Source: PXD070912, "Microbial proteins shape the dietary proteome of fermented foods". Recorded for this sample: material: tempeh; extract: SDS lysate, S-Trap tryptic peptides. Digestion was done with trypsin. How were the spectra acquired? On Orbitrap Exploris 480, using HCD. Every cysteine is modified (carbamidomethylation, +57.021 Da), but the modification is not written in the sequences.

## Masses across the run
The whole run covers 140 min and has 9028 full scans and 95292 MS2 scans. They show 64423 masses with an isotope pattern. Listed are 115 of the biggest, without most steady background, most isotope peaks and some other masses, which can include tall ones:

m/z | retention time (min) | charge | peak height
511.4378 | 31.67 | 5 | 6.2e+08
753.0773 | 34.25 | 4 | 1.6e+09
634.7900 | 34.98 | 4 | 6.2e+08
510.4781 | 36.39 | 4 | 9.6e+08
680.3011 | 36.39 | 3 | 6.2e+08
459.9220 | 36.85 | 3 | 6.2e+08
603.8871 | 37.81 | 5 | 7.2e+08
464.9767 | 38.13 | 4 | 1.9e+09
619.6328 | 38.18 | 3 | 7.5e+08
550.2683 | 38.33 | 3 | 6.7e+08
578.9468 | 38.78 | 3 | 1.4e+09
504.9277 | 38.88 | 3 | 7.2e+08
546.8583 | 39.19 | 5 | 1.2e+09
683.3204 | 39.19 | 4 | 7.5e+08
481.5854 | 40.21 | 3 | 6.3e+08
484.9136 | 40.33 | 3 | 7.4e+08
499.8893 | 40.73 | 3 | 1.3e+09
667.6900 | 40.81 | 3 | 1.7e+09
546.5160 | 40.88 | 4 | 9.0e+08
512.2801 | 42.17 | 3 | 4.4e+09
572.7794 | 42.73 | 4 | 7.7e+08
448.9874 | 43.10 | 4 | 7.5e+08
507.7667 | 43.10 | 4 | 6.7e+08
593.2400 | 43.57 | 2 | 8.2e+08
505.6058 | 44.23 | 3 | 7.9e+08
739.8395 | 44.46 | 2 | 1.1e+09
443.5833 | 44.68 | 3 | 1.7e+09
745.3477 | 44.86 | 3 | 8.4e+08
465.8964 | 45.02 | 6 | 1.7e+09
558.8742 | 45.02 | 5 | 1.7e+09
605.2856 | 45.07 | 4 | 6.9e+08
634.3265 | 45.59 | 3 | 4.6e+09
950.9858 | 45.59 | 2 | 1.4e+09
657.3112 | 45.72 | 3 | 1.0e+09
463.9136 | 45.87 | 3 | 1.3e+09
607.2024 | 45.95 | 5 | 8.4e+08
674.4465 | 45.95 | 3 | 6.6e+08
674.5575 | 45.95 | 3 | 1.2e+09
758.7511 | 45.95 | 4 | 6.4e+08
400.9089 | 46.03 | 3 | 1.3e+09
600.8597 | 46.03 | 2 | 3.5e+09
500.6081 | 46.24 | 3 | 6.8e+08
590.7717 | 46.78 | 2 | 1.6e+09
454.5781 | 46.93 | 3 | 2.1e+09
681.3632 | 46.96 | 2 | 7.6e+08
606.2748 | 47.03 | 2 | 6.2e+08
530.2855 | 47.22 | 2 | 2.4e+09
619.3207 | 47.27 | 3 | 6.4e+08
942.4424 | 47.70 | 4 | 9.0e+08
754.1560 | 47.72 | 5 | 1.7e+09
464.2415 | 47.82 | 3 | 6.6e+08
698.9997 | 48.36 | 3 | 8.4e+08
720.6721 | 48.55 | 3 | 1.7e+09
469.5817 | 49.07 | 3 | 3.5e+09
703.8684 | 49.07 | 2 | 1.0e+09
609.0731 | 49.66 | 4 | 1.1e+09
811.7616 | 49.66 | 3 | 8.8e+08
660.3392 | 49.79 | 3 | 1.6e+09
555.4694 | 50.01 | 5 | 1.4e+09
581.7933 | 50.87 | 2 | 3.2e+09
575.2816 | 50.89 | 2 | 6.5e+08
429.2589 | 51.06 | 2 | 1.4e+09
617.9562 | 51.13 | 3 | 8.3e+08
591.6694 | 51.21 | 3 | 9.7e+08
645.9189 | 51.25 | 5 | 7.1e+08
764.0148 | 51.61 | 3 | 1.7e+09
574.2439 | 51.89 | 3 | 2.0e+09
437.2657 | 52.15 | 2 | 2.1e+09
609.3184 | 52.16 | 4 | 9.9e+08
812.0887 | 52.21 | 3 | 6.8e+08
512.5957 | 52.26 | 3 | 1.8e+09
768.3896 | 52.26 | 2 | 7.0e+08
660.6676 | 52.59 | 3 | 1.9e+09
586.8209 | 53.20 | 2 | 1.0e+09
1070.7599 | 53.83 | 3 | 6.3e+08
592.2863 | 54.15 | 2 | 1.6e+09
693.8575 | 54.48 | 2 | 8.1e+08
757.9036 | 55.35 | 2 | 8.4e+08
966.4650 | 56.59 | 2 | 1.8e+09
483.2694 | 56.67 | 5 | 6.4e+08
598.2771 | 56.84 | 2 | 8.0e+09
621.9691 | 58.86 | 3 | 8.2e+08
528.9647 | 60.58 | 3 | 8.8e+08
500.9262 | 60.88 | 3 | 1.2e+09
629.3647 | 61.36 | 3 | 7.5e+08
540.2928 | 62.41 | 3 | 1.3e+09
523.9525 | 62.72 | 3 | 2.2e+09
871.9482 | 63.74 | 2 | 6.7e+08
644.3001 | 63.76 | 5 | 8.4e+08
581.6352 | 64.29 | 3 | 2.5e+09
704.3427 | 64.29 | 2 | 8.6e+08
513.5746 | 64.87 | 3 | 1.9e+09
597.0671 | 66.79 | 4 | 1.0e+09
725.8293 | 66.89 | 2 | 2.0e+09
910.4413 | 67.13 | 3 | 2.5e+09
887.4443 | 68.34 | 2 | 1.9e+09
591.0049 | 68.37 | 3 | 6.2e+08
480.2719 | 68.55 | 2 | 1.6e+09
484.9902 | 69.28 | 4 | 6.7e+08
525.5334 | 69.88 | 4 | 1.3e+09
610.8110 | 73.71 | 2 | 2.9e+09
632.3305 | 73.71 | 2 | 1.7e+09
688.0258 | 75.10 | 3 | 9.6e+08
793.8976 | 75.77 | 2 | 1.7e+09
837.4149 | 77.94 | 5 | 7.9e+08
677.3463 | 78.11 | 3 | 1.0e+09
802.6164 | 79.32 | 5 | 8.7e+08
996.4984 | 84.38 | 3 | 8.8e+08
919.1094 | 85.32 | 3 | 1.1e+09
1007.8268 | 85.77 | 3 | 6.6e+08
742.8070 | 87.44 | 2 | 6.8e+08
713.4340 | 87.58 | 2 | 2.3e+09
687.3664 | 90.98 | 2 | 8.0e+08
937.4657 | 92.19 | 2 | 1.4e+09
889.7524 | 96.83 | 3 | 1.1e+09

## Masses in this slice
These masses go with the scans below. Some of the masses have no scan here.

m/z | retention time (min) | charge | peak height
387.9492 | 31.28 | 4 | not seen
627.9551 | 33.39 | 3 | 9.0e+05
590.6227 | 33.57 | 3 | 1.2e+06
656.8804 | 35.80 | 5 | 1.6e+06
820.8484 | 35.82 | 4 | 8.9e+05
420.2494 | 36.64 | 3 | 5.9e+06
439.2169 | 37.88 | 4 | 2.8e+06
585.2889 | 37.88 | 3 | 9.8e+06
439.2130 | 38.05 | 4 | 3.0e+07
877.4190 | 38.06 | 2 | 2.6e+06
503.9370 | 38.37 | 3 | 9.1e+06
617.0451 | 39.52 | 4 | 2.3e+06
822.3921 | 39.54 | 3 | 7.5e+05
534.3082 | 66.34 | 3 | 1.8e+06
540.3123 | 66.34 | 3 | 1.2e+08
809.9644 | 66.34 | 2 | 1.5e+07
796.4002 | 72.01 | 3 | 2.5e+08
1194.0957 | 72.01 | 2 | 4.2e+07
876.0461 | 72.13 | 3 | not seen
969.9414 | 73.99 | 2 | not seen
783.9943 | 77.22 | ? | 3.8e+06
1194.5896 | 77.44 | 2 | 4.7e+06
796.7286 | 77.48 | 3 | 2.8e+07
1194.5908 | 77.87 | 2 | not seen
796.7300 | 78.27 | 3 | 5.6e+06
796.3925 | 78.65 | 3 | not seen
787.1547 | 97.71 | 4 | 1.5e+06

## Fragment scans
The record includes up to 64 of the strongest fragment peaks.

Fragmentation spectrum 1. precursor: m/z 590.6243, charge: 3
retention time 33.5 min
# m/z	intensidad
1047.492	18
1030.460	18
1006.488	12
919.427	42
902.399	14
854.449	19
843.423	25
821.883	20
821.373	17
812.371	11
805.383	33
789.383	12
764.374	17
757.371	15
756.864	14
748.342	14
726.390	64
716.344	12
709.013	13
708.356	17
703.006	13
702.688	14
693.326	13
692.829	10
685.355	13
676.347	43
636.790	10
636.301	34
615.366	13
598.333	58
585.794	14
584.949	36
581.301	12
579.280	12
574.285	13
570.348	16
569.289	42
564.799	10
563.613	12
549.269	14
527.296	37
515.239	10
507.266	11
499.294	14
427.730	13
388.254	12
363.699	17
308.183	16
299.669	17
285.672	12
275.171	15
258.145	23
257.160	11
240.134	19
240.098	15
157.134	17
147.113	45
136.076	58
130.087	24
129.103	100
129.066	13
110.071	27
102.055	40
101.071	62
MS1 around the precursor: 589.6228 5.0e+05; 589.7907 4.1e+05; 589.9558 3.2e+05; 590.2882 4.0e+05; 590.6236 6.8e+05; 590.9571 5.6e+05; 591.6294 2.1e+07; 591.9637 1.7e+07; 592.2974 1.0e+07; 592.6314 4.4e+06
Best hit: KEQLGTEGYQEM(ox)GRK - 99%
Fragment annotation:
101.071: Imm-Q
102.055: Imm-E
129.103: y1-H2O
130.087: y1-NH3
136.076: Imm-Y
147.113: y1
240.134: b2-H2O
258.145: b2
499.294: b4
507.266: y4
569.289: p-CH4SO+++
584.949: p-NH3+++
636.301: y5
692.829: y12++
693.326: y12++ iso1
748.342: y13-NH3++
756.864: y13++
757.371: y13++ iso1
764.374: y6
789.383: y14-CH4SO++
812.371: b14++
821.373: y14++
843.423: b8
1006.488: b9

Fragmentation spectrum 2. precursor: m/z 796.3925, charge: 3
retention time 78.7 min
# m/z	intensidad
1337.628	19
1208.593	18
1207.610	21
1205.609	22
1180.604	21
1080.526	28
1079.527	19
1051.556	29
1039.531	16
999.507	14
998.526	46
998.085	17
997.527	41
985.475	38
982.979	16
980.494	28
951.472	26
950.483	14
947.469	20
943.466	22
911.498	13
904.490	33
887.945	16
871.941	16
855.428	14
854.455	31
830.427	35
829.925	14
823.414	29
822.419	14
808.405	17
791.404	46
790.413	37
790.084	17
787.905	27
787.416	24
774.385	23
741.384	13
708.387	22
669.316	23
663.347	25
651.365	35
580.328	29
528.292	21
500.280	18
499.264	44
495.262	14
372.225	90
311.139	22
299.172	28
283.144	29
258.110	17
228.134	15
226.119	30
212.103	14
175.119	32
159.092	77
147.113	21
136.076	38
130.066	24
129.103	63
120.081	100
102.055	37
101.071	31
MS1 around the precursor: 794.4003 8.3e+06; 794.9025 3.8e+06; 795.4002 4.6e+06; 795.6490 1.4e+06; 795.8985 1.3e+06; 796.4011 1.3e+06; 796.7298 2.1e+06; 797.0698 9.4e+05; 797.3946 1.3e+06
Best hit: RFYLAGNQEQEFLQYQPQK - 90%
Fragment annotation:
101.071: Imm-Q
102.055: Imm-E
120.081: Imm-F
129.103: y1-H2O
136.076: Imm-Y
147.113: y1
372.225: y3
495.262: FYLA internal
500.280: y4
580.328: b4
651.365: b5
663.347: y5
708.387: b6
774.385: y6-NH3
791.404: y6
822.419: b7
904.490: y7
950.483: b8
1051.556: y8
1079.527: b9
1180.604: y9

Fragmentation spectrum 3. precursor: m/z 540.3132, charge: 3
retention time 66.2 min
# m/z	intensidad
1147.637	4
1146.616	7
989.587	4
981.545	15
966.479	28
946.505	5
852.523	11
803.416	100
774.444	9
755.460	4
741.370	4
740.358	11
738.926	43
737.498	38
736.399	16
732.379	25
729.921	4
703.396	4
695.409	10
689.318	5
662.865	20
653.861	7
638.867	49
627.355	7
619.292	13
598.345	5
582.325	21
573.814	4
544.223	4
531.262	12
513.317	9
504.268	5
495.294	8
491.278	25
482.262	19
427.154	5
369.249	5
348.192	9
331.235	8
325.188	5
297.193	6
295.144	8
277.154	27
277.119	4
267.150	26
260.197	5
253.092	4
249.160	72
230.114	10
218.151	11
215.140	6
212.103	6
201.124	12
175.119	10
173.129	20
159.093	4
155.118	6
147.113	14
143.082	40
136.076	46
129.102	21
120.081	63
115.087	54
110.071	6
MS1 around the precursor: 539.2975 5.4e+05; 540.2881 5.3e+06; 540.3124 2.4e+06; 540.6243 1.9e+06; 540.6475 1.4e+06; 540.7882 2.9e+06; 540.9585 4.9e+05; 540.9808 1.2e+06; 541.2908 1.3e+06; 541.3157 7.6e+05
Best hit: AASILSSHDPPIVLAK - 99%
Fragment annotation:
110.071: Imm-H
115.087: a2
129.102: y1-H2O
143.082: b2
147.113: y1
201.124: y2-NH3
212.103: b3-H2O
218.151: y2
230.114: b3
325.188: b4-H2O
331.235: y3
369.249: y7++
427.154: SSHD internal
495.294: y9++
573.814: y11-NH3++
582.325: y11++
638.867: y12++
695.409: y13++
729.921: y14-H2O++
737.498: y7
738.926: y14++
774.444: y15++
852.523: y8
989.587: y9
1146.616: y11-NH3

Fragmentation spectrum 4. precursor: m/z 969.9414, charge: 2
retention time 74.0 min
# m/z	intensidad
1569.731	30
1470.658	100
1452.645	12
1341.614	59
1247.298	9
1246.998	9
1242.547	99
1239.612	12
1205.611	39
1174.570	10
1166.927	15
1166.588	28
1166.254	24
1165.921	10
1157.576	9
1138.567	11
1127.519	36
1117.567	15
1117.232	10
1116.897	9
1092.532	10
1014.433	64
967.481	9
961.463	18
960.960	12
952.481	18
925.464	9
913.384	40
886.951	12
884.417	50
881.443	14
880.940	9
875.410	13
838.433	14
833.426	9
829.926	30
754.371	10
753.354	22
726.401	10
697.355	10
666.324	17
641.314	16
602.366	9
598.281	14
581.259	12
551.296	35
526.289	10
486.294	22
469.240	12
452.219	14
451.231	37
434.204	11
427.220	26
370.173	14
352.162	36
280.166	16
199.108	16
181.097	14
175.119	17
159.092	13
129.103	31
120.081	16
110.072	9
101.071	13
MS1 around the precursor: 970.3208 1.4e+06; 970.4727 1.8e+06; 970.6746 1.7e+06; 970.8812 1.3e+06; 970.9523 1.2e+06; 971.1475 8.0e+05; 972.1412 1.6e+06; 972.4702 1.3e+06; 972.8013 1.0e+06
Best hit: GNPTVEVDLTCSDGTFAR - 90%
Fragment annotation:
120.081: Imm-F
175.119: y1
181.097: PT-H2O internal
199.108: PT internal
352.162: b4-H2O
370.173: b4
427.220: PTVE internal
451.231: b5-H2O
452.219: b5-NH3
469.240: b5
526.289: PTVEV internal
551.296: y5
581.259: b6-NH3
598.281: b6
641.314: PTVEVD internal
666.324: y6
697.355: b7
753.354: y7
875.410: y16-H2O++
884.417: y16++
913.384: y8
925.464: b9
1014.433: y9
1127.519: y10
1242.547: y11
1341.614: y12
1452.645: y13-H2O
1470.658: y13
1569.731: y14

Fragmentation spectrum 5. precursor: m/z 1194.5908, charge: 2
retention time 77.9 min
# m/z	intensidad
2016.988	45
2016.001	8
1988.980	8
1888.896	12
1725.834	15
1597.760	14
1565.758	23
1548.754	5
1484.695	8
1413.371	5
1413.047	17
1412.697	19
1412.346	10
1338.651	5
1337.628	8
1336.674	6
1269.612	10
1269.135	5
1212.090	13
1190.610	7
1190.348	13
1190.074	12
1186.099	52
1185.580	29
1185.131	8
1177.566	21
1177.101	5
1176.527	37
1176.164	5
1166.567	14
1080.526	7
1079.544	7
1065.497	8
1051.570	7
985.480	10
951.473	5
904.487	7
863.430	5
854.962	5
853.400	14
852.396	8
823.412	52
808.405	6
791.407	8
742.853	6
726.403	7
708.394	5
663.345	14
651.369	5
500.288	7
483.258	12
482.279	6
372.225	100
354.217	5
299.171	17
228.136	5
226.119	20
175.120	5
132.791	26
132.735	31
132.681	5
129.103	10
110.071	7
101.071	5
Relative to scan 2, this peptide measures about 1.01 Da heavier. Recurring here: that scan's b5, b6, y3, y4, y5, y6, y7 and y8. Moved by the same mass: scan 2's b7 to 823.412, b8 to 951.473, b9 to 1080.526.
Best hit: RFYLAGN(deam)QEQEFLQYQPQK - 99%
Fragment annotation:
101.071: Imm-Q
129.103: y1-H2O
354.217: y3-H2O
372.225: y3
482.279: y4-H2O
483.258: y4-NH3
500.288: y4
651.369: b5
663.345: y5
708.394: b6
742.853: b12++
791.407: y6
823.412: b7
863.430: b14++
904.487: y7
951.473: b8
1051.570: y8
1080.526: b9
1185.580: p-H2O++
1186.099: p-NH3++
1337.628: b11
1484.695: b12
1548.754: y12-NH3
1565.758: y12
1597.760: b13
1725.834: b14
1888.896: b15
2016.988: b16

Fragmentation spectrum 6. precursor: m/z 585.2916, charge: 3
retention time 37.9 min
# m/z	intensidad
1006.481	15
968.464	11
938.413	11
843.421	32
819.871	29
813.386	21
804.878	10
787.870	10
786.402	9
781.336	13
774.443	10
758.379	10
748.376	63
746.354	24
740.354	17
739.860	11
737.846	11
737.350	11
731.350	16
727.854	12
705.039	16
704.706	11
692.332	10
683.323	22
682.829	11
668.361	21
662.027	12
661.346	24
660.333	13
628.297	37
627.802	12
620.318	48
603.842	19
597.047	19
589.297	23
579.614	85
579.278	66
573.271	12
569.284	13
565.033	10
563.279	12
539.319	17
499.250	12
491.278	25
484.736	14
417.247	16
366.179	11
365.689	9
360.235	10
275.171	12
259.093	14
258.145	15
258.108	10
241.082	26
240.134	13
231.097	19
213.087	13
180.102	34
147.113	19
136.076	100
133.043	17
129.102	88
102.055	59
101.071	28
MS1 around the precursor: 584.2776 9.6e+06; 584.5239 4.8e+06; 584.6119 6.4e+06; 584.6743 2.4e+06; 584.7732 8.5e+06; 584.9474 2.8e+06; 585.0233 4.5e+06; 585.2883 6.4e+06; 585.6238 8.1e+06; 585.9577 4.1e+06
Compared with scan 1, the neutral mass is about 16.00 Da lighter. Shared peaks include scan 1's b2, b8, b9 and y1. Shifted by that mass, divided by the ion's charge: that scan's y4 to 491.278, y5 to 620.318, y6 to 748.376, y14++ to 813.386.
Best hit: KEQLGTEGYQEMGRK - 99%
Fragment annotation:
101.071: Imm-Q
102.055: Imm-E
129.102: y1-H2O
136.076: Imm-Y
147.113: y1
213.087: TE-H2O internal
231.097: TE internal
240.134: b2-H2O
258.108: EQ internal
258.145: b2
360.235: y3
365.689: y6-H2O++
366.179: y6-NH3++
484.736: y8++
491.278: y4
579.614: p-NH3+++
620.318: y5
628.297: y11++
731.350: y6-NH3
739.860: y13-H2O++
740.354: y13-NH3++
748.376: y6
786.402: b7
804.878: y14-NH3++
813.386: y14++
843.421: b8
968.464: y8
1006.481: b9
Probable second peptide in the scan: TKDYASDTAQTSKDYAGDAAQK, charge 4, m/z 584.52; its peaks: y2 275.171, y4 417.247, b5 579.278, y6 589.297, y7 660.333, b7 781.336

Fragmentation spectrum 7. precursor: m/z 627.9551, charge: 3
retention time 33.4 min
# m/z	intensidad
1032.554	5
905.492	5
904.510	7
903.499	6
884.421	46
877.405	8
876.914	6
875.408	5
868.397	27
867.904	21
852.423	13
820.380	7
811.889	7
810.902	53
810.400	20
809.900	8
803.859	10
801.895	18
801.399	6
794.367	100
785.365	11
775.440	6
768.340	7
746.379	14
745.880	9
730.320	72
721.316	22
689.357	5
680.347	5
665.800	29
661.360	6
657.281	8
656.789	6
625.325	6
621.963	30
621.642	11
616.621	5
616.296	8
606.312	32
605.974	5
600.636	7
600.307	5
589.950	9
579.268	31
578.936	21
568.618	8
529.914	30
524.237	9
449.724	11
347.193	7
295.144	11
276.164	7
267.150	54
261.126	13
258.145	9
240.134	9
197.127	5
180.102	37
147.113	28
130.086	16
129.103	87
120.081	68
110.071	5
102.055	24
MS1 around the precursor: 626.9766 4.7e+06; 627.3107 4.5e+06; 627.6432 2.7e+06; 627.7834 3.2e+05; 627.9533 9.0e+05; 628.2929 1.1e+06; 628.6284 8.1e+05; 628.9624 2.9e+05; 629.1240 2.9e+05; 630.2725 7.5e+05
Best hit: FFKESSEEEREHAEK - 90%
Fragment annotation:
102.055: Imm-E
110.071: Imm-H
120.081: Imm-F
129.103: y1-H2O
130.086: y1-NH3
147.113: y1
258.145: y2-H2O
267.150: a2
295.144: b2
347.193: y3
449.724: y7++
529.914: y13+++
578.936: y14+++
579.268: y14+++ iso1
621.963: p-H2O+++
656.789: y11-H2O++
657.281: y11-NH3++
665.800: y11++
721.316: y12-H2O++
730.320: y12++
768.340: b12++
785.365: y13-H2O++
794.367: y13++
803.859: b13++
867.904: y14++

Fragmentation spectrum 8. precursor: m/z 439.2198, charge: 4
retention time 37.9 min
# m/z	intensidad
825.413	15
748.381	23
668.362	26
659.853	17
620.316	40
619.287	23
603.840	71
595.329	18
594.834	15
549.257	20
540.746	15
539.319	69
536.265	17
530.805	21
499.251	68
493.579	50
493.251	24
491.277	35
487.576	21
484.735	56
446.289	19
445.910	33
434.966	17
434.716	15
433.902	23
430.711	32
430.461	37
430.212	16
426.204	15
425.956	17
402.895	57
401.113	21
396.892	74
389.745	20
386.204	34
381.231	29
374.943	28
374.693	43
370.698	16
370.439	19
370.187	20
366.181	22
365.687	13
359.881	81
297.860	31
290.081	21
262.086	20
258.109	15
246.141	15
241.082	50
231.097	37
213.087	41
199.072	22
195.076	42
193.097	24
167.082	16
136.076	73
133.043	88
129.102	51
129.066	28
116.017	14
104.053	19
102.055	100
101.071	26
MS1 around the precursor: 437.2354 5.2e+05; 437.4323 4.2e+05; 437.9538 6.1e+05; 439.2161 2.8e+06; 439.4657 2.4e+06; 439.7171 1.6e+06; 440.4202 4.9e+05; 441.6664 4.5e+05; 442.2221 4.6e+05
The same neutral mass as scan 6, in a different charge state and at about the same time. Recurring here: that scan's y4, y5, y6 and y8++.
Best hit: KEQLGTEGYQEMGRK - 90%
Fragment annotation:
101.071: Imm-Q
102.055: Imm-E
104.053: Imm-M
129.102: y1-H2O
136.076: Imm-Y
246.141: y4++
365.687: y6-H2O++
366.181: y6-NH3++
374.693: y6++
386.204: b3
434.716: p-H2O++++
434.966: p-NH3++++
484.735: y8++
491.277: y4
540.746: y9-NH3++
549.257: y9++
619.287: y11-H2O++
620.316: y5
748.381: y6
825.413: b8-H2O

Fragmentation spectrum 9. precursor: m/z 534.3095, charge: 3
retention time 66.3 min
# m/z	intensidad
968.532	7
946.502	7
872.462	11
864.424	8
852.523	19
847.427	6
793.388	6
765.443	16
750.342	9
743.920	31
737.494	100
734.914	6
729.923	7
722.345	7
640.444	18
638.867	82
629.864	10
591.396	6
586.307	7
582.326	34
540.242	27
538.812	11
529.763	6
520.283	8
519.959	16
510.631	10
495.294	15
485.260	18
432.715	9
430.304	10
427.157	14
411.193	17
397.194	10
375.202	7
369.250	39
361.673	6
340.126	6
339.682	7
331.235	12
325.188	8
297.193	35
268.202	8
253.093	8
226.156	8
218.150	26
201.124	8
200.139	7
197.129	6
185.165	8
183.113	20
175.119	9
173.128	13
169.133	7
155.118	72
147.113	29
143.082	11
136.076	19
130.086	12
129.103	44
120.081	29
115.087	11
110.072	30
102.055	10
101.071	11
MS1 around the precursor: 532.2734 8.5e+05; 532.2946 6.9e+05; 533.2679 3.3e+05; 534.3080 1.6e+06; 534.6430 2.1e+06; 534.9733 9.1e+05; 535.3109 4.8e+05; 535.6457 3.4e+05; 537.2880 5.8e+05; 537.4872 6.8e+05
Against scan 3, the neutral mass is about 18.01 Da lighter. Recurring here: scan 3's y2, y3, y7, y7++, y8, y9++, y11++ and y12++. Shifted by that mass, divided by the ion's charge: scan 3's y14++ to 729.923, y15++ to 765.443.
Best hit: AAS(-h2o)ILSSHDPPIVLAK - 85%; alternatively none of these - 15%
Fragment annotation:
110.072: Imm-H
115.087: a2
129.103: y1-H2O
130.086: y1-NH3
143.082: b2
147.113: y1
155.118: S(-h2o)I-CO internal
183.113: S(-h2o)I internal
200.139: y2-H2O
201.124: y2-NH3
218.150: y2
253.093: HD internal
297.193: a4
325.188: b4
331.235: y3
340.126: SHD internal
369.250: y7++
375.202: b8++
427.157: SSHD internal
430.304: y4
432.715: b9++
495.294: y9++
510.631: y15+++
529.763: b11++
538.812: y10++
582.326: y11++
586.307: b12++
629.864: y12-H2O++
638.867: y12++
640.444: y6
729.923: y14++
737.494: y7
765.443: y15++
852.523: y8
864.424: b9

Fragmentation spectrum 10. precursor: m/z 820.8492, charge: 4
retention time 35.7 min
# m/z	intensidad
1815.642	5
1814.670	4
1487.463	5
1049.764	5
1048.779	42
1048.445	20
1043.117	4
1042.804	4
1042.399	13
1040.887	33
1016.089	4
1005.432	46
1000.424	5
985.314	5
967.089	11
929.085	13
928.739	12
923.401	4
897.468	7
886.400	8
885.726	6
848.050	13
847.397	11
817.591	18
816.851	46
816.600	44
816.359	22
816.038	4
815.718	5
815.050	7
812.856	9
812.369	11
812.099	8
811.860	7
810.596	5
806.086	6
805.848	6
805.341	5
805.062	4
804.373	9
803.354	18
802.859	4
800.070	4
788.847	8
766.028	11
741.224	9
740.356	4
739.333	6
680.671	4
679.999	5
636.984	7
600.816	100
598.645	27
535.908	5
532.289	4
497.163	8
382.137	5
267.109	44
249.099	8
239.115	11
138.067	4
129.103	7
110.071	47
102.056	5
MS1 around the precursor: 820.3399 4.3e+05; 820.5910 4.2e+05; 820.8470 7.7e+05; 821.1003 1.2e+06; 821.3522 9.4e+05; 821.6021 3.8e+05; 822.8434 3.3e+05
Best hit: HEDDEDEDEEEDQPRPDHPPQRPSRPE - 99%
Fragment annotation:
102.056: Imm-E
110.071: Imm-H
239.115: a2
249.099: b2-H2O
267.109: b2
382.137: b3
497.163: b4
532.289: y9++
598.645: y15+++
600.816: y10++
636.984: y16+++
679.999: y17+++
741.224: b6
766.028: y19+++
804.373: y20+++
816.359: p-H2O++++
816.600: p-NH3++++
816.851: p-NH3++++ iso1
847.397: y21+++
885.726: y22+++
897.468: y15++
928.739: y23+++
967.089: y24+++
985.314: b8
1005.432: y25+++
1040.887: b17++
1048.445: y26+++
1048.779: y26+++ iso1
1487.463: b12

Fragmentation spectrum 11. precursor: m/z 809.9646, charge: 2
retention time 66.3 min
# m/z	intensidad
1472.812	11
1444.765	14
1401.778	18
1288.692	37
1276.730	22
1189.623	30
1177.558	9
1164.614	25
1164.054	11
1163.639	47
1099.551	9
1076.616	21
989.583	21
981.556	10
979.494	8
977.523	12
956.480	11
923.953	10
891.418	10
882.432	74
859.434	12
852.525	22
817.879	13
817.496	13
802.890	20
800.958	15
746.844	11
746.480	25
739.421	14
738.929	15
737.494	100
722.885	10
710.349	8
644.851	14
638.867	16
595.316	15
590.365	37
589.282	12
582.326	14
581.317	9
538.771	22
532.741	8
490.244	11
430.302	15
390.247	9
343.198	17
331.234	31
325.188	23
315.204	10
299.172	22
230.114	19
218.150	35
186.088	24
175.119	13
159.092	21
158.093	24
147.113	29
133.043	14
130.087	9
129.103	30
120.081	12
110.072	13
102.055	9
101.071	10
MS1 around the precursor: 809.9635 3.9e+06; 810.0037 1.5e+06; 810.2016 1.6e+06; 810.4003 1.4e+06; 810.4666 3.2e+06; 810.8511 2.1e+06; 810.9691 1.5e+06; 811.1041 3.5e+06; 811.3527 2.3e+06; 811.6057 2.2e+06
Same neutral mass as scan 3, at another charge and at about the same time. Recurring here: that scan's y2, y3, y7, y8, y9, y11++, y12++ and y14++.
Best hit: AASILSSHDPPIVLAK - 99%
Fragment annotation:
110.072: Imm-H
129.103: y1-H2O
130.087: y1-NH3
147.113: y1
218.150: y2
230.114: b3
315.204: a4
325.188: b4-H2O
331.234: y3
343.198: b4
430.302: y4
490.244: b10++
538.771: b11++
582.326: y11++
595.316: b12++
638.867: y12++
644.851: b13++
737.494: y7
738.929: y14++
800.958: p-H2O++
852.525: y8
882.432: b9
979.494: b10
989.583: y9
1076.616: y10
1163.639: y11
1189.623: b12
1276.730: y12
1288.692: b13
1401.778: b14
1472.812: b15

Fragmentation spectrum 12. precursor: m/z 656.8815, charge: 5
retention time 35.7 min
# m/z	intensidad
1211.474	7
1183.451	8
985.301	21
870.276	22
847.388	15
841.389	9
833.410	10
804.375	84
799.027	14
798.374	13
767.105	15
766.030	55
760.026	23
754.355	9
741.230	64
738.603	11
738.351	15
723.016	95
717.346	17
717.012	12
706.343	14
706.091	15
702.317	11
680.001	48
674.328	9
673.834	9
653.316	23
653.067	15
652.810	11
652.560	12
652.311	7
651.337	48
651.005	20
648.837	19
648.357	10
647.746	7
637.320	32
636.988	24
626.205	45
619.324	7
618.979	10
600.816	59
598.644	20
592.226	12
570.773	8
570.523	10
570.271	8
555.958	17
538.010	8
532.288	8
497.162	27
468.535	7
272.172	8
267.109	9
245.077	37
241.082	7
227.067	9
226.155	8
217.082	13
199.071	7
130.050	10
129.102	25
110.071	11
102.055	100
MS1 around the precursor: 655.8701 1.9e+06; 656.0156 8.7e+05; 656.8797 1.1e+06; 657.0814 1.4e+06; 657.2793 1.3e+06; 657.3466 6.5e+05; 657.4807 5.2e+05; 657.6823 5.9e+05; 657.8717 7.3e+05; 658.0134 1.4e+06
Same neutral mass as scan 10, in a different charge state and at about the same time. The peaks in common include scan 10's y9++, y10++, y15+++, y16+++, y17+++, y19+++, y20+++ and y21+++.
Best hit: HEDDEDEDEEEDQPRPDHPPQRPSRPE - 99%
Fragment annotation:
102.055: Imm-E
110.071: Imm-H
130.050: y1-H2O
217.082: ED-CO internal
227.067: ED-H2O internal
245.077: ED internal
267.109: b2
497.162: b4
532.288: y9++
555.958: y14+++
598.644: y15+++
600.816: y10++
626.205: b5
636.988: y16+++
637.320: y16+++ iso1
680.001: y17+++
723.016: y18+++
741.230: b6
766.030: y19+++
804.375: y20+++
847.388: y21+++
870.276: b7
985.301: b8

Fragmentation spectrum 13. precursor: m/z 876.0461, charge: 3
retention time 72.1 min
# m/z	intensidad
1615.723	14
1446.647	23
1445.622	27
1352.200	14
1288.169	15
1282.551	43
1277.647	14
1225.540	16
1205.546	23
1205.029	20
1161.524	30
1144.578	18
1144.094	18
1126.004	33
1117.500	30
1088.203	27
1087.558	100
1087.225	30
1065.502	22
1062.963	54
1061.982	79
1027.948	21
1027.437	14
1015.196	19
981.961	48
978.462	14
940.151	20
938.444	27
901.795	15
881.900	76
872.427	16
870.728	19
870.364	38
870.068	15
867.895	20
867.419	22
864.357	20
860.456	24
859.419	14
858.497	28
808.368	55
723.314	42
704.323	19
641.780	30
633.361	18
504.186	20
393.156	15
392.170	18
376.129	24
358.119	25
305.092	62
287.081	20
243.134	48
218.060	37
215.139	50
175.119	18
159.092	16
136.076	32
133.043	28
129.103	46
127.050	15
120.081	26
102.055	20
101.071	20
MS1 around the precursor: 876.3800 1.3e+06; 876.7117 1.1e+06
Best hit: CGSAQCSLFGLYGCSTEDKICGR - 99%
Fragment annotation:
101.071: Imm-Q
102.055: Imm-E
120.081: Imm-F
133.043: a1
136.076: Imm-Y
175.119: y1
218.060: b2
287.081: b3-H2O
305.092: b3
358.119: b4-H2O
376.129: b4
392.170: y3
504.186: b5
633.361: y5
641.780: y11++
723.314: y12++
808.368: y14++
859.419: y7-H2O
870.364: p-NH3+++
881.900: y15++
938.444: y16++
978.462: y8
981.961: y17++
1061.982: y18++
1065.502: y9
1117.500: y19-NH3++
1126.004: y19++
1161.524: y20++
1205.029: y21++
1225.540: y10
1282.551: y11
1445.622: y12
1615.723: y14

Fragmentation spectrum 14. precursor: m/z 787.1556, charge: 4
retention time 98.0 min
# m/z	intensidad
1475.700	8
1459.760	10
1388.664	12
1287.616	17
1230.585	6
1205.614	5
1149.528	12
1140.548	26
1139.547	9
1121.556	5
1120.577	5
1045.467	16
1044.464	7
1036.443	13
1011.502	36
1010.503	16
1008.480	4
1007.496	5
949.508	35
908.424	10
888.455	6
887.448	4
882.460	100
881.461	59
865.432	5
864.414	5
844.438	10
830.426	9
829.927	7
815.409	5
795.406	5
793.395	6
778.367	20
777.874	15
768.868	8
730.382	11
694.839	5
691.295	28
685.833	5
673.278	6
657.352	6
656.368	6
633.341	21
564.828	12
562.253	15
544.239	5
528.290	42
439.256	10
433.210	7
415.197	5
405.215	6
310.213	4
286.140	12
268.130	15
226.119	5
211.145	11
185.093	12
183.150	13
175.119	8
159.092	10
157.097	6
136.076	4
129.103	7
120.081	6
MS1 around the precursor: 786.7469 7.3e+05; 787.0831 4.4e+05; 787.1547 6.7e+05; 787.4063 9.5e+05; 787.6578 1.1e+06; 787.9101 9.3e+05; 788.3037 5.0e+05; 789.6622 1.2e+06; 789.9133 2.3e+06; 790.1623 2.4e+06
Best hit: YAVICQEN(deam)GLVPIVEPEILVDGSHDIHK - 80%; alternatively YAVICQ(deam)ENGLVPIVEPEILVDGSHDIHK - 5%
Same sequence; the site is what is uncertain.
Fragment annotation for the leading candidate:
129.103: y1-H2O
136.076: Imm-Y
633.341: y17+++
730.382: y13++
793.395: y7
844.438: y15++
908.424: y8
949.508: y17++
1007.496: y9
1036.443: b9
1120.577: y10
1149.528: b10
1230.585: b11-H2O
1459.760: y13

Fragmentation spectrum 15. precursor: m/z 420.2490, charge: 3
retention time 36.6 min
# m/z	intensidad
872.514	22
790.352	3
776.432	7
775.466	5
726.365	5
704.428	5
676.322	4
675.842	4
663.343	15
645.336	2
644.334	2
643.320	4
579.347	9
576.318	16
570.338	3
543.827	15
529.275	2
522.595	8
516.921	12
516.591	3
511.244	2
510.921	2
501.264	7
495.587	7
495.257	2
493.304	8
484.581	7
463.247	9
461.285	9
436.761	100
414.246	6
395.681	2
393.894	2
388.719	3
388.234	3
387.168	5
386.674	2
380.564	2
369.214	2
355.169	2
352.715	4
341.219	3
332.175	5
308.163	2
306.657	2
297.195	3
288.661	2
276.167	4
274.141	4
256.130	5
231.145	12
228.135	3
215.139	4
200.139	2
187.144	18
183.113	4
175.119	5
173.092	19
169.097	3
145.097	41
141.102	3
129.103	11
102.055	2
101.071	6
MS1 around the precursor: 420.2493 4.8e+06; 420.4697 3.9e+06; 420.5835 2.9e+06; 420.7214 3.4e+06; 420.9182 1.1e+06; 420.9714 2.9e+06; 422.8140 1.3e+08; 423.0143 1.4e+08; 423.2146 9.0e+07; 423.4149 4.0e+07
Best hit: TATIPAKLCKR - 99%
Fragment annotation:
141.102: PA-CO internal
145.097: a2
169.097: PA internal
173.092: b2
175.119: y1
187.144: TI-CO internal
200.139: AK internal
215.139: TI internal
256.130: b3-H2O
274.141: b3
297.195: PAK internal
352.715: y5++
369.214: b4-H2O
388.234: y6++
414.246: p-H2O+++
436.761: y7++
463.247: y3
493.304: y8++
543.827: y9++
570.338: y10-H2O++
579.347: y10++
704.428: y5
775.466: y6
872.514: y7

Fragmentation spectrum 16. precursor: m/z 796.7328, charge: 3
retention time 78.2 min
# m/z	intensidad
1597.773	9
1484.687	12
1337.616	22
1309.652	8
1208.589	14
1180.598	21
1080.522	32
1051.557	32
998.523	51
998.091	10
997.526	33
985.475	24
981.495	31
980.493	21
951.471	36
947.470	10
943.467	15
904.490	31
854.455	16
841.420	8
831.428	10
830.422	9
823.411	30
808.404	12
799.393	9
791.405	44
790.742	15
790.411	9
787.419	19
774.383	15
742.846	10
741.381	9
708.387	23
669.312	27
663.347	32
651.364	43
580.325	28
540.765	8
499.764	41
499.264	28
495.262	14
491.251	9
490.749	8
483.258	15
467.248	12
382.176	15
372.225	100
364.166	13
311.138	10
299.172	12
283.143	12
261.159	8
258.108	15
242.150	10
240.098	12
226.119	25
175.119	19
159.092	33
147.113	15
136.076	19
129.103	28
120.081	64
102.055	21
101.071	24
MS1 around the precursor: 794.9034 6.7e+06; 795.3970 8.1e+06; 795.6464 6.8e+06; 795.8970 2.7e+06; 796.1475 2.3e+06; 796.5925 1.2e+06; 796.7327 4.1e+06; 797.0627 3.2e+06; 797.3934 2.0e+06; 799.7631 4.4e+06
Same neutral mass as scan 5, at another charge and at about the same time. The peaks in common include scan 5's b12, b12++, b13, y3, y5, y6, y7 and y8.
Best hit: RFYLAGN(deam)QEQEFLQYQPQK - 98%
Fragment annotation:
101.071: Imm-Q
102.055: Imm-E
120.081: Imm-F
129.103: y1-H2O
136.076: Imm-Y
147.113: y1
226.119: QP internal
240.098: QE-H2O internal
242.150: LQ internal
258.108: QE internal
261.159: FL internal
283.143: FY-CO internal
311.138: FY internal
372.225: y3
467.248: b3
483.258: y4-NH3
495.262: FYLA internal
540.765: b9++
580.325: b4
651.364: b5
663.347: y5
669.312: b11++
708.387: b6
742.846: b12++
774.383: y6-NH3
791.405: y6
799.393: b13++
823.411: b7
904.490: y7
951.471: b8
1051.557: y8
1080.522: b9
1180.598: y9
1337.616: b11
1484.687: b12
1597.773: b13

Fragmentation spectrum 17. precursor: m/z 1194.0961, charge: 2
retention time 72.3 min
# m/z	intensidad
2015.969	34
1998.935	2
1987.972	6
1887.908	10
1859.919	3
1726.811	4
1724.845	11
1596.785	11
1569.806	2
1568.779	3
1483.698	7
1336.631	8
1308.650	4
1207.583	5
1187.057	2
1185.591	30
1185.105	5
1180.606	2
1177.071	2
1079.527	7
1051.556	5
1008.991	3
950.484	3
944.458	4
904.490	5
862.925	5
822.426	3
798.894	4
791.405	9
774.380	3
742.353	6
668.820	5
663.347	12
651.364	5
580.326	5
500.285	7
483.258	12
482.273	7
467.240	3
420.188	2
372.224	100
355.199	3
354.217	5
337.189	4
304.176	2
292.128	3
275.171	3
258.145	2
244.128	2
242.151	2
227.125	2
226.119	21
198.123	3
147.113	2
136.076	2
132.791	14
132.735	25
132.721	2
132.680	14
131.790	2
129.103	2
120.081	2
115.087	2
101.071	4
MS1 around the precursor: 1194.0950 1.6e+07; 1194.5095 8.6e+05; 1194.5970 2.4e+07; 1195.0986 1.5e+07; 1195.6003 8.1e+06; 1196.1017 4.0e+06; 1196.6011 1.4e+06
The same neutral mass as scan 2, at another charge, but 6 min earlier. Recurring here: scan 2's y1, y3, y4, y5, y6, y7, y8 and y9.
Best hit: RFYLAGNQEQEFLQYQPQK - 99%
Fragment annotation:
101.071: Imm-Q
120.081: Imm-F
129.103: y1-H2O
136.076: Imm-Y
147.113: y1
198.123: QP-CO internal
226.119: QP internal
242.151: LQ internal
258.145: y2-NH3
275.171: y2
292.128: QY internal
304.176: b2
355.199: y3-NH3
372.224: y3
420.188: QYQ internal
467.240: b3
482.273: y4-H2O
483.258: y4-NH3
500.285: y4
580.326: b4
651.364: b5
663.347: y5
668.820: b11++
742.353: b12++
774.380: y6-NH3
791.405: y6
798.894: b13++
822.426: b7
862.925: b14++
904.490: y7
944.458: b15++
950.484: b8
1051.556: y8
1079.527: b9
1180.606: y9
1185.591: p-NH3++
1207.583: b10
1308.650: y10
1336.631: b11
1483.698: b12
1568.779: a13
1596.785: b13
1724.845: b14
1859.919: a15
1887.908: b15
1987.972: a16
1998.935: b16-NH3
2015.969: b16

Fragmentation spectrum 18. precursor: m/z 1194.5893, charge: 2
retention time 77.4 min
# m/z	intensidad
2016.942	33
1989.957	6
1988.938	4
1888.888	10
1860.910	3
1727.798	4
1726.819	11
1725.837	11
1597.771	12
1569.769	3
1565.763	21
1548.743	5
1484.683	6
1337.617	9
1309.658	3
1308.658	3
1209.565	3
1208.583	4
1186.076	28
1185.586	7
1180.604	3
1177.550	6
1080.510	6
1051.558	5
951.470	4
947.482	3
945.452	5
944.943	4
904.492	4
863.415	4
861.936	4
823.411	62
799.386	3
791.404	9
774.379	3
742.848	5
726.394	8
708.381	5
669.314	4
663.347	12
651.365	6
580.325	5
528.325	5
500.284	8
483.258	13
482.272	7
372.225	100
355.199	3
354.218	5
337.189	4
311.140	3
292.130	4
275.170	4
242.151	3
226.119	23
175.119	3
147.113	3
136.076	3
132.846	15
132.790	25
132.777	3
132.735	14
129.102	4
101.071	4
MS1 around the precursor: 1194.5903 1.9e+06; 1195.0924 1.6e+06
Same precursor as scan 5 and at about the same time. Shared peaks include that scan's b15, y3, y4, y5, y6, y7, y8 and y12.
Best hit: RFYLAGN(deam)QEQEFLQYQPQK - 99%
Fragment annotation:
101.071: Imm-Q
129.102: y1-H2O
136.076: Imm-Y
147.113: y1
226.119: QP internal
242.151: LQ internal
275.170: y2
292.130: QY internal
311.140: FY internal
355.199: y3-NH3
372.225: y3
482.272: y4-H2O
483.258: y4-NH3
500.284: y4
580.325: b4
651.365: b5
663.347: y5
669.314: b11++
708.381: b6
742.848: b12++
774.379: y6-NH3
791.404: y6
799.386: b13++
823.411: b7
863.415: b14++
904.492: y7
944.943: b15++
945.452: b15++ iso1
951.470: b8
1051.558: y8
1080.510: b9
1180.604: y9
1185.586: p-H2O++
1186.076: p-NH3++
1208.583: b10
1308.658: y10
1309.658: y10 iso1
1337.617: b11
1484.683: b12
1548.743: y12-NH3
1565.763: y12
1569.769: a13
1597.771: b13
1725.837: b14
1888.888: b15
2016.942: b16

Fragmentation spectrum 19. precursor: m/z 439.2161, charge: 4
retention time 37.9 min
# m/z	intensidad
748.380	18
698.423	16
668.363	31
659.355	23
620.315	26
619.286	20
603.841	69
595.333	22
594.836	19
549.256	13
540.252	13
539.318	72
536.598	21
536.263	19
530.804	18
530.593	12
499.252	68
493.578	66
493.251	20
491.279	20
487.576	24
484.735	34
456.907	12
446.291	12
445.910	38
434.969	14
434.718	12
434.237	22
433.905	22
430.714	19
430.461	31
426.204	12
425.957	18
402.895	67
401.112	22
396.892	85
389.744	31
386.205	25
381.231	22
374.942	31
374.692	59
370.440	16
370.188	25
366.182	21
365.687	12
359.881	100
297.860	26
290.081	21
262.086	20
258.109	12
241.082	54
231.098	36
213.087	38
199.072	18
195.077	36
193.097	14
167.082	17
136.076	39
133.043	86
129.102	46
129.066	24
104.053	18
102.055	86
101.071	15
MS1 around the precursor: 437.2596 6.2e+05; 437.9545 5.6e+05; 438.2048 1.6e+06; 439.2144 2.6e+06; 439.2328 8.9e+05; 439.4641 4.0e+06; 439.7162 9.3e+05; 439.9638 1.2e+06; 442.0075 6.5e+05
The same precursor as scan 8 and at about the same time. Recurring here: scan 8's b3, y4, y5, y6, y6++, y8++ and y9++.
Best hit: KEQLGTEGYQEMGRK - 90%
Fragment annotation:
101.071: Imm-Q
102.055: Imm-E
104.053: Imm-M
129.102: y1-H2O
136.076: Imm-Y
365.687: y6-H2O++
366.182: y6-NH3++
374.692: y6++
386.205: b3
434.718: p-H2O++++
434.969: p-NH3++++
484.735: y8++
491.279: y4
540.252: y9-H2O++
549.256: y9++
619.286: y11-H2O++
620.315: y5
748.380: y6

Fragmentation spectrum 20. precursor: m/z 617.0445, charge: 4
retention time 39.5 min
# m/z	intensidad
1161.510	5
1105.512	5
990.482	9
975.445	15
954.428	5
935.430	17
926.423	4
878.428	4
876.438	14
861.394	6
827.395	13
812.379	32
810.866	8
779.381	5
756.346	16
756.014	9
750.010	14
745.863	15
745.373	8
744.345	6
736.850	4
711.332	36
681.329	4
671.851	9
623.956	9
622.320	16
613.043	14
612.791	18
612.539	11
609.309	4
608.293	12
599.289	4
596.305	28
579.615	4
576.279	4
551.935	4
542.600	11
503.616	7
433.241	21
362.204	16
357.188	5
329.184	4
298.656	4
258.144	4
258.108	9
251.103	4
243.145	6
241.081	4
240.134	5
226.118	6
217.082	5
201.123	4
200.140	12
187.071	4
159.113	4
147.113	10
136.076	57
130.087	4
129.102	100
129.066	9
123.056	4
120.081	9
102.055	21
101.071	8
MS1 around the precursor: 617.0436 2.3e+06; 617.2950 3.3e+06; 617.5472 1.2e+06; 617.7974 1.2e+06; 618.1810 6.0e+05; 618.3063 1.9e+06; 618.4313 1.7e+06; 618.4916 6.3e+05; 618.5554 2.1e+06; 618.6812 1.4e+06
Best hit: AKETKDATMEKAGEYTDYASQK - 99%
Fragment annotation:
101.071: Imm-Q
102.055: Imm-E
129.066: AG internal
129.102: y1-H2O
130.087: y1-NH3
136.076: Imm-Y
147.113: y1
187.071: DA internal
200.140: b2
217.082: TD internal
258.108: AGE internal
258.144: y2-NH3
298.656: y5++
329.184: b3
362.204: y3
433.241: y4
551.935: b15+++
596.305: y5
599.289: y21++++
612.539: p-H2O++++
612.791: p-NH3++++
613.043: p-NH3++++ iso1
623.956: b17+++
711.332: y6
745.863: b14++
756.014: y20+++
756.346: y20+++ iso1
810.866: y14++
812.379: y7
827.395: b15++
861.394: y15++
926.423: b17-H2O++
935.430: b17++
954.428: y17++
975.445: y8
1105.512: b10
1161.510: y10

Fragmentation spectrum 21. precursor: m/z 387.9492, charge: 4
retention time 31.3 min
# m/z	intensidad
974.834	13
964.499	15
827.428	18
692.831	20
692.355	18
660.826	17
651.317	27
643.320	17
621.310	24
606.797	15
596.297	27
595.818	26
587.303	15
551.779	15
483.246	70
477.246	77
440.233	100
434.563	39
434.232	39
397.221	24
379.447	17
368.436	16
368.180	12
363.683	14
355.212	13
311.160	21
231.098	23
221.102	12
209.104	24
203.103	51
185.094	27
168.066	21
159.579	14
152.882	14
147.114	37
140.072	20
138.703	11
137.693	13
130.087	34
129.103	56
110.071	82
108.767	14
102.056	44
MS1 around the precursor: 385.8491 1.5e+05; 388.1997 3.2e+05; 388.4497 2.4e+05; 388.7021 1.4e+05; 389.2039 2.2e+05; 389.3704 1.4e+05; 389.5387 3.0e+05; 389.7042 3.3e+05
Best hit: TEEERVIAHEHAK - 99%
Fragment annotation:
102.056: Imm-E
110.071: Imm-H
129.103: y1-H2O
130.087: y1-NH3
147.114: y1
203.103: a2
209.104: AH internal
231.098: b2
311.160: y5++
355.212: y3
397.221: y10+++
440.233: y11+++
483.246: y12+++
621.310: y5
692.355: y6
692.831: b12-H2O++

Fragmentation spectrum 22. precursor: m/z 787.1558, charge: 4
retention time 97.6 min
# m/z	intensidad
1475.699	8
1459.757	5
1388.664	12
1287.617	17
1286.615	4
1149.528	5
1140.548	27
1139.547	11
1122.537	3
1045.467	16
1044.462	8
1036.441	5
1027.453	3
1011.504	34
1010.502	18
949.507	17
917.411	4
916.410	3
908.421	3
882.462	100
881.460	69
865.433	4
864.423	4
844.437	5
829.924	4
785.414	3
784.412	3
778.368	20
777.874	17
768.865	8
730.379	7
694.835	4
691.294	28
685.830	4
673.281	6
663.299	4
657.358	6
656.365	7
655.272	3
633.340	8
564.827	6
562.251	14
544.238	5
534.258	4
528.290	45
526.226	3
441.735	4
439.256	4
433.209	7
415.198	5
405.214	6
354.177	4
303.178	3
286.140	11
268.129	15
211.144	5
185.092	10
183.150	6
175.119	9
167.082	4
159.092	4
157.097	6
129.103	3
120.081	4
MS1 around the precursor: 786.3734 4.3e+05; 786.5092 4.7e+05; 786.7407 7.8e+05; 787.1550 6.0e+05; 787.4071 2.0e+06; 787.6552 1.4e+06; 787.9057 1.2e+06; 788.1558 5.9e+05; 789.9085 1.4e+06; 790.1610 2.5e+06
Best hit: YAVICQEN(deam)GLVPIVEPEILVDGSHDIHK - 55%; alternatively none of these - 45%
Fragment annotation:
129.103: y1-H2O
633.340: y17+++
730.379: y13++
844.437: y15++
908.421: y8
949.507: y17++
1036.441: b9
1149.528: b10
1459.757: y13

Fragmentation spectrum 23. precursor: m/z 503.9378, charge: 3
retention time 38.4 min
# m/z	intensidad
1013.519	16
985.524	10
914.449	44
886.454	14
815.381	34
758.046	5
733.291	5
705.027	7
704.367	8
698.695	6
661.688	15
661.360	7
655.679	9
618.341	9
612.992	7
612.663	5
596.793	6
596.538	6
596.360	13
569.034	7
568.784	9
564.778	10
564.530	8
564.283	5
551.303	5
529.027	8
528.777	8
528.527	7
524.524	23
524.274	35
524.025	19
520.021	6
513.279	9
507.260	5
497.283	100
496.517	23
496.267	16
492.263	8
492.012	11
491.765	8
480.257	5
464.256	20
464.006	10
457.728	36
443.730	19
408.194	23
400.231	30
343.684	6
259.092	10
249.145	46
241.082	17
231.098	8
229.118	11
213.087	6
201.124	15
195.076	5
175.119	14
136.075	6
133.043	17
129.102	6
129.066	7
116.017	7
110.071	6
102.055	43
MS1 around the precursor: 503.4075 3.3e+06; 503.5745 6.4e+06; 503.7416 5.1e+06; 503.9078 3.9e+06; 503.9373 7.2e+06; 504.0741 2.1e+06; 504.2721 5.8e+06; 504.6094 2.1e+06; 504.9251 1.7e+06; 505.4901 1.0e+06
Best hit: THRYEAGVVPPGAR - 90%
Fragment annotation:
102.055: Imm-E
110.071: Imm-H
129.066: AG internal
136.075: Imm-Y
175.119: y1
249.145: y5++
400.231: y4
408.194: b7++
457.728: b8++
480.257: y5-NH3
497.283: y5
507.260: b9++
815.381: b7
886.454: a8
914.449: b8
985.524: a9
1013.519: b9

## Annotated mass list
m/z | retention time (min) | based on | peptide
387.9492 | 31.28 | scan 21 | TEEERVIAHEHAK
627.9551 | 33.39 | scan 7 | FFKESSEEEREHAEK
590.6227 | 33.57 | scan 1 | KEQLGTEGYQEM(ox)GRK
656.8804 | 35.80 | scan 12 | HEDDEDEDEEEDQPRPDHPPQRPSRPE
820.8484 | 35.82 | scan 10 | HEDDEDEDEEEDQPRPDHPPQRPSRPE
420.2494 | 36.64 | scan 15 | TATIPAKLCKR
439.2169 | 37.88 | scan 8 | KEQLGTEGYQEMGRK
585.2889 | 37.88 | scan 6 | KEQLGTEGYQEMGRK
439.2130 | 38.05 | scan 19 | KEQLGTEGYQEMGRK
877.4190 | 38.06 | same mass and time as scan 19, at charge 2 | KEQLGTEGYQEMGRK
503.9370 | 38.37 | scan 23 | THRYEAGVVPPGAR
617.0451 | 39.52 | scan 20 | AKETKDATMEKAGEYTDYASQK
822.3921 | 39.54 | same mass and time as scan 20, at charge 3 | AKETKDATMEKAGEYTDYASQK
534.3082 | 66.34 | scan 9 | AAS(-h2o)ILSSHDPPIVLAK
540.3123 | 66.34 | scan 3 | AASILSSHDPPIVLAK
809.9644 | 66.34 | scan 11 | AASILSSHDPPIVLAK
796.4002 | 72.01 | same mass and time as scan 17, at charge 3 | RFYLAGNQEQEFLQYQPQK
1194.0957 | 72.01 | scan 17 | RFYLAGNQEQEFLQYQPQK
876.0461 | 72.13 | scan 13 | CGSAQCSLFGLYGCSTEDKICGR
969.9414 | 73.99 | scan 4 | GNPTVEVDLTCSDGTFAR
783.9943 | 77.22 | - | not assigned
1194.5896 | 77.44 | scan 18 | RFYLAGN(deam)QEQEFLQYQPQK
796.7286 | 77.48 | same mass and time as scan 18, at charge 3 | RFYLAGN(deam)QEQEFLQYQPQK
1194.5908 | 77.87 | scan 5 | RFYLAGN(deam)QEQEFLQYQPQK
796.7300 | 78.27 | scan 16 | RFYLAGN(deam)QEQEFLQYQPQK
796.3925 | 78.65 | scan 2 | RFYLAGNQEQEFLQYQPQK
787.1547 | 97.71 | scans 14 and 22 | YAVICQEN(deam)GLVPIVEPEILVDGSHDIHK (site uncertain)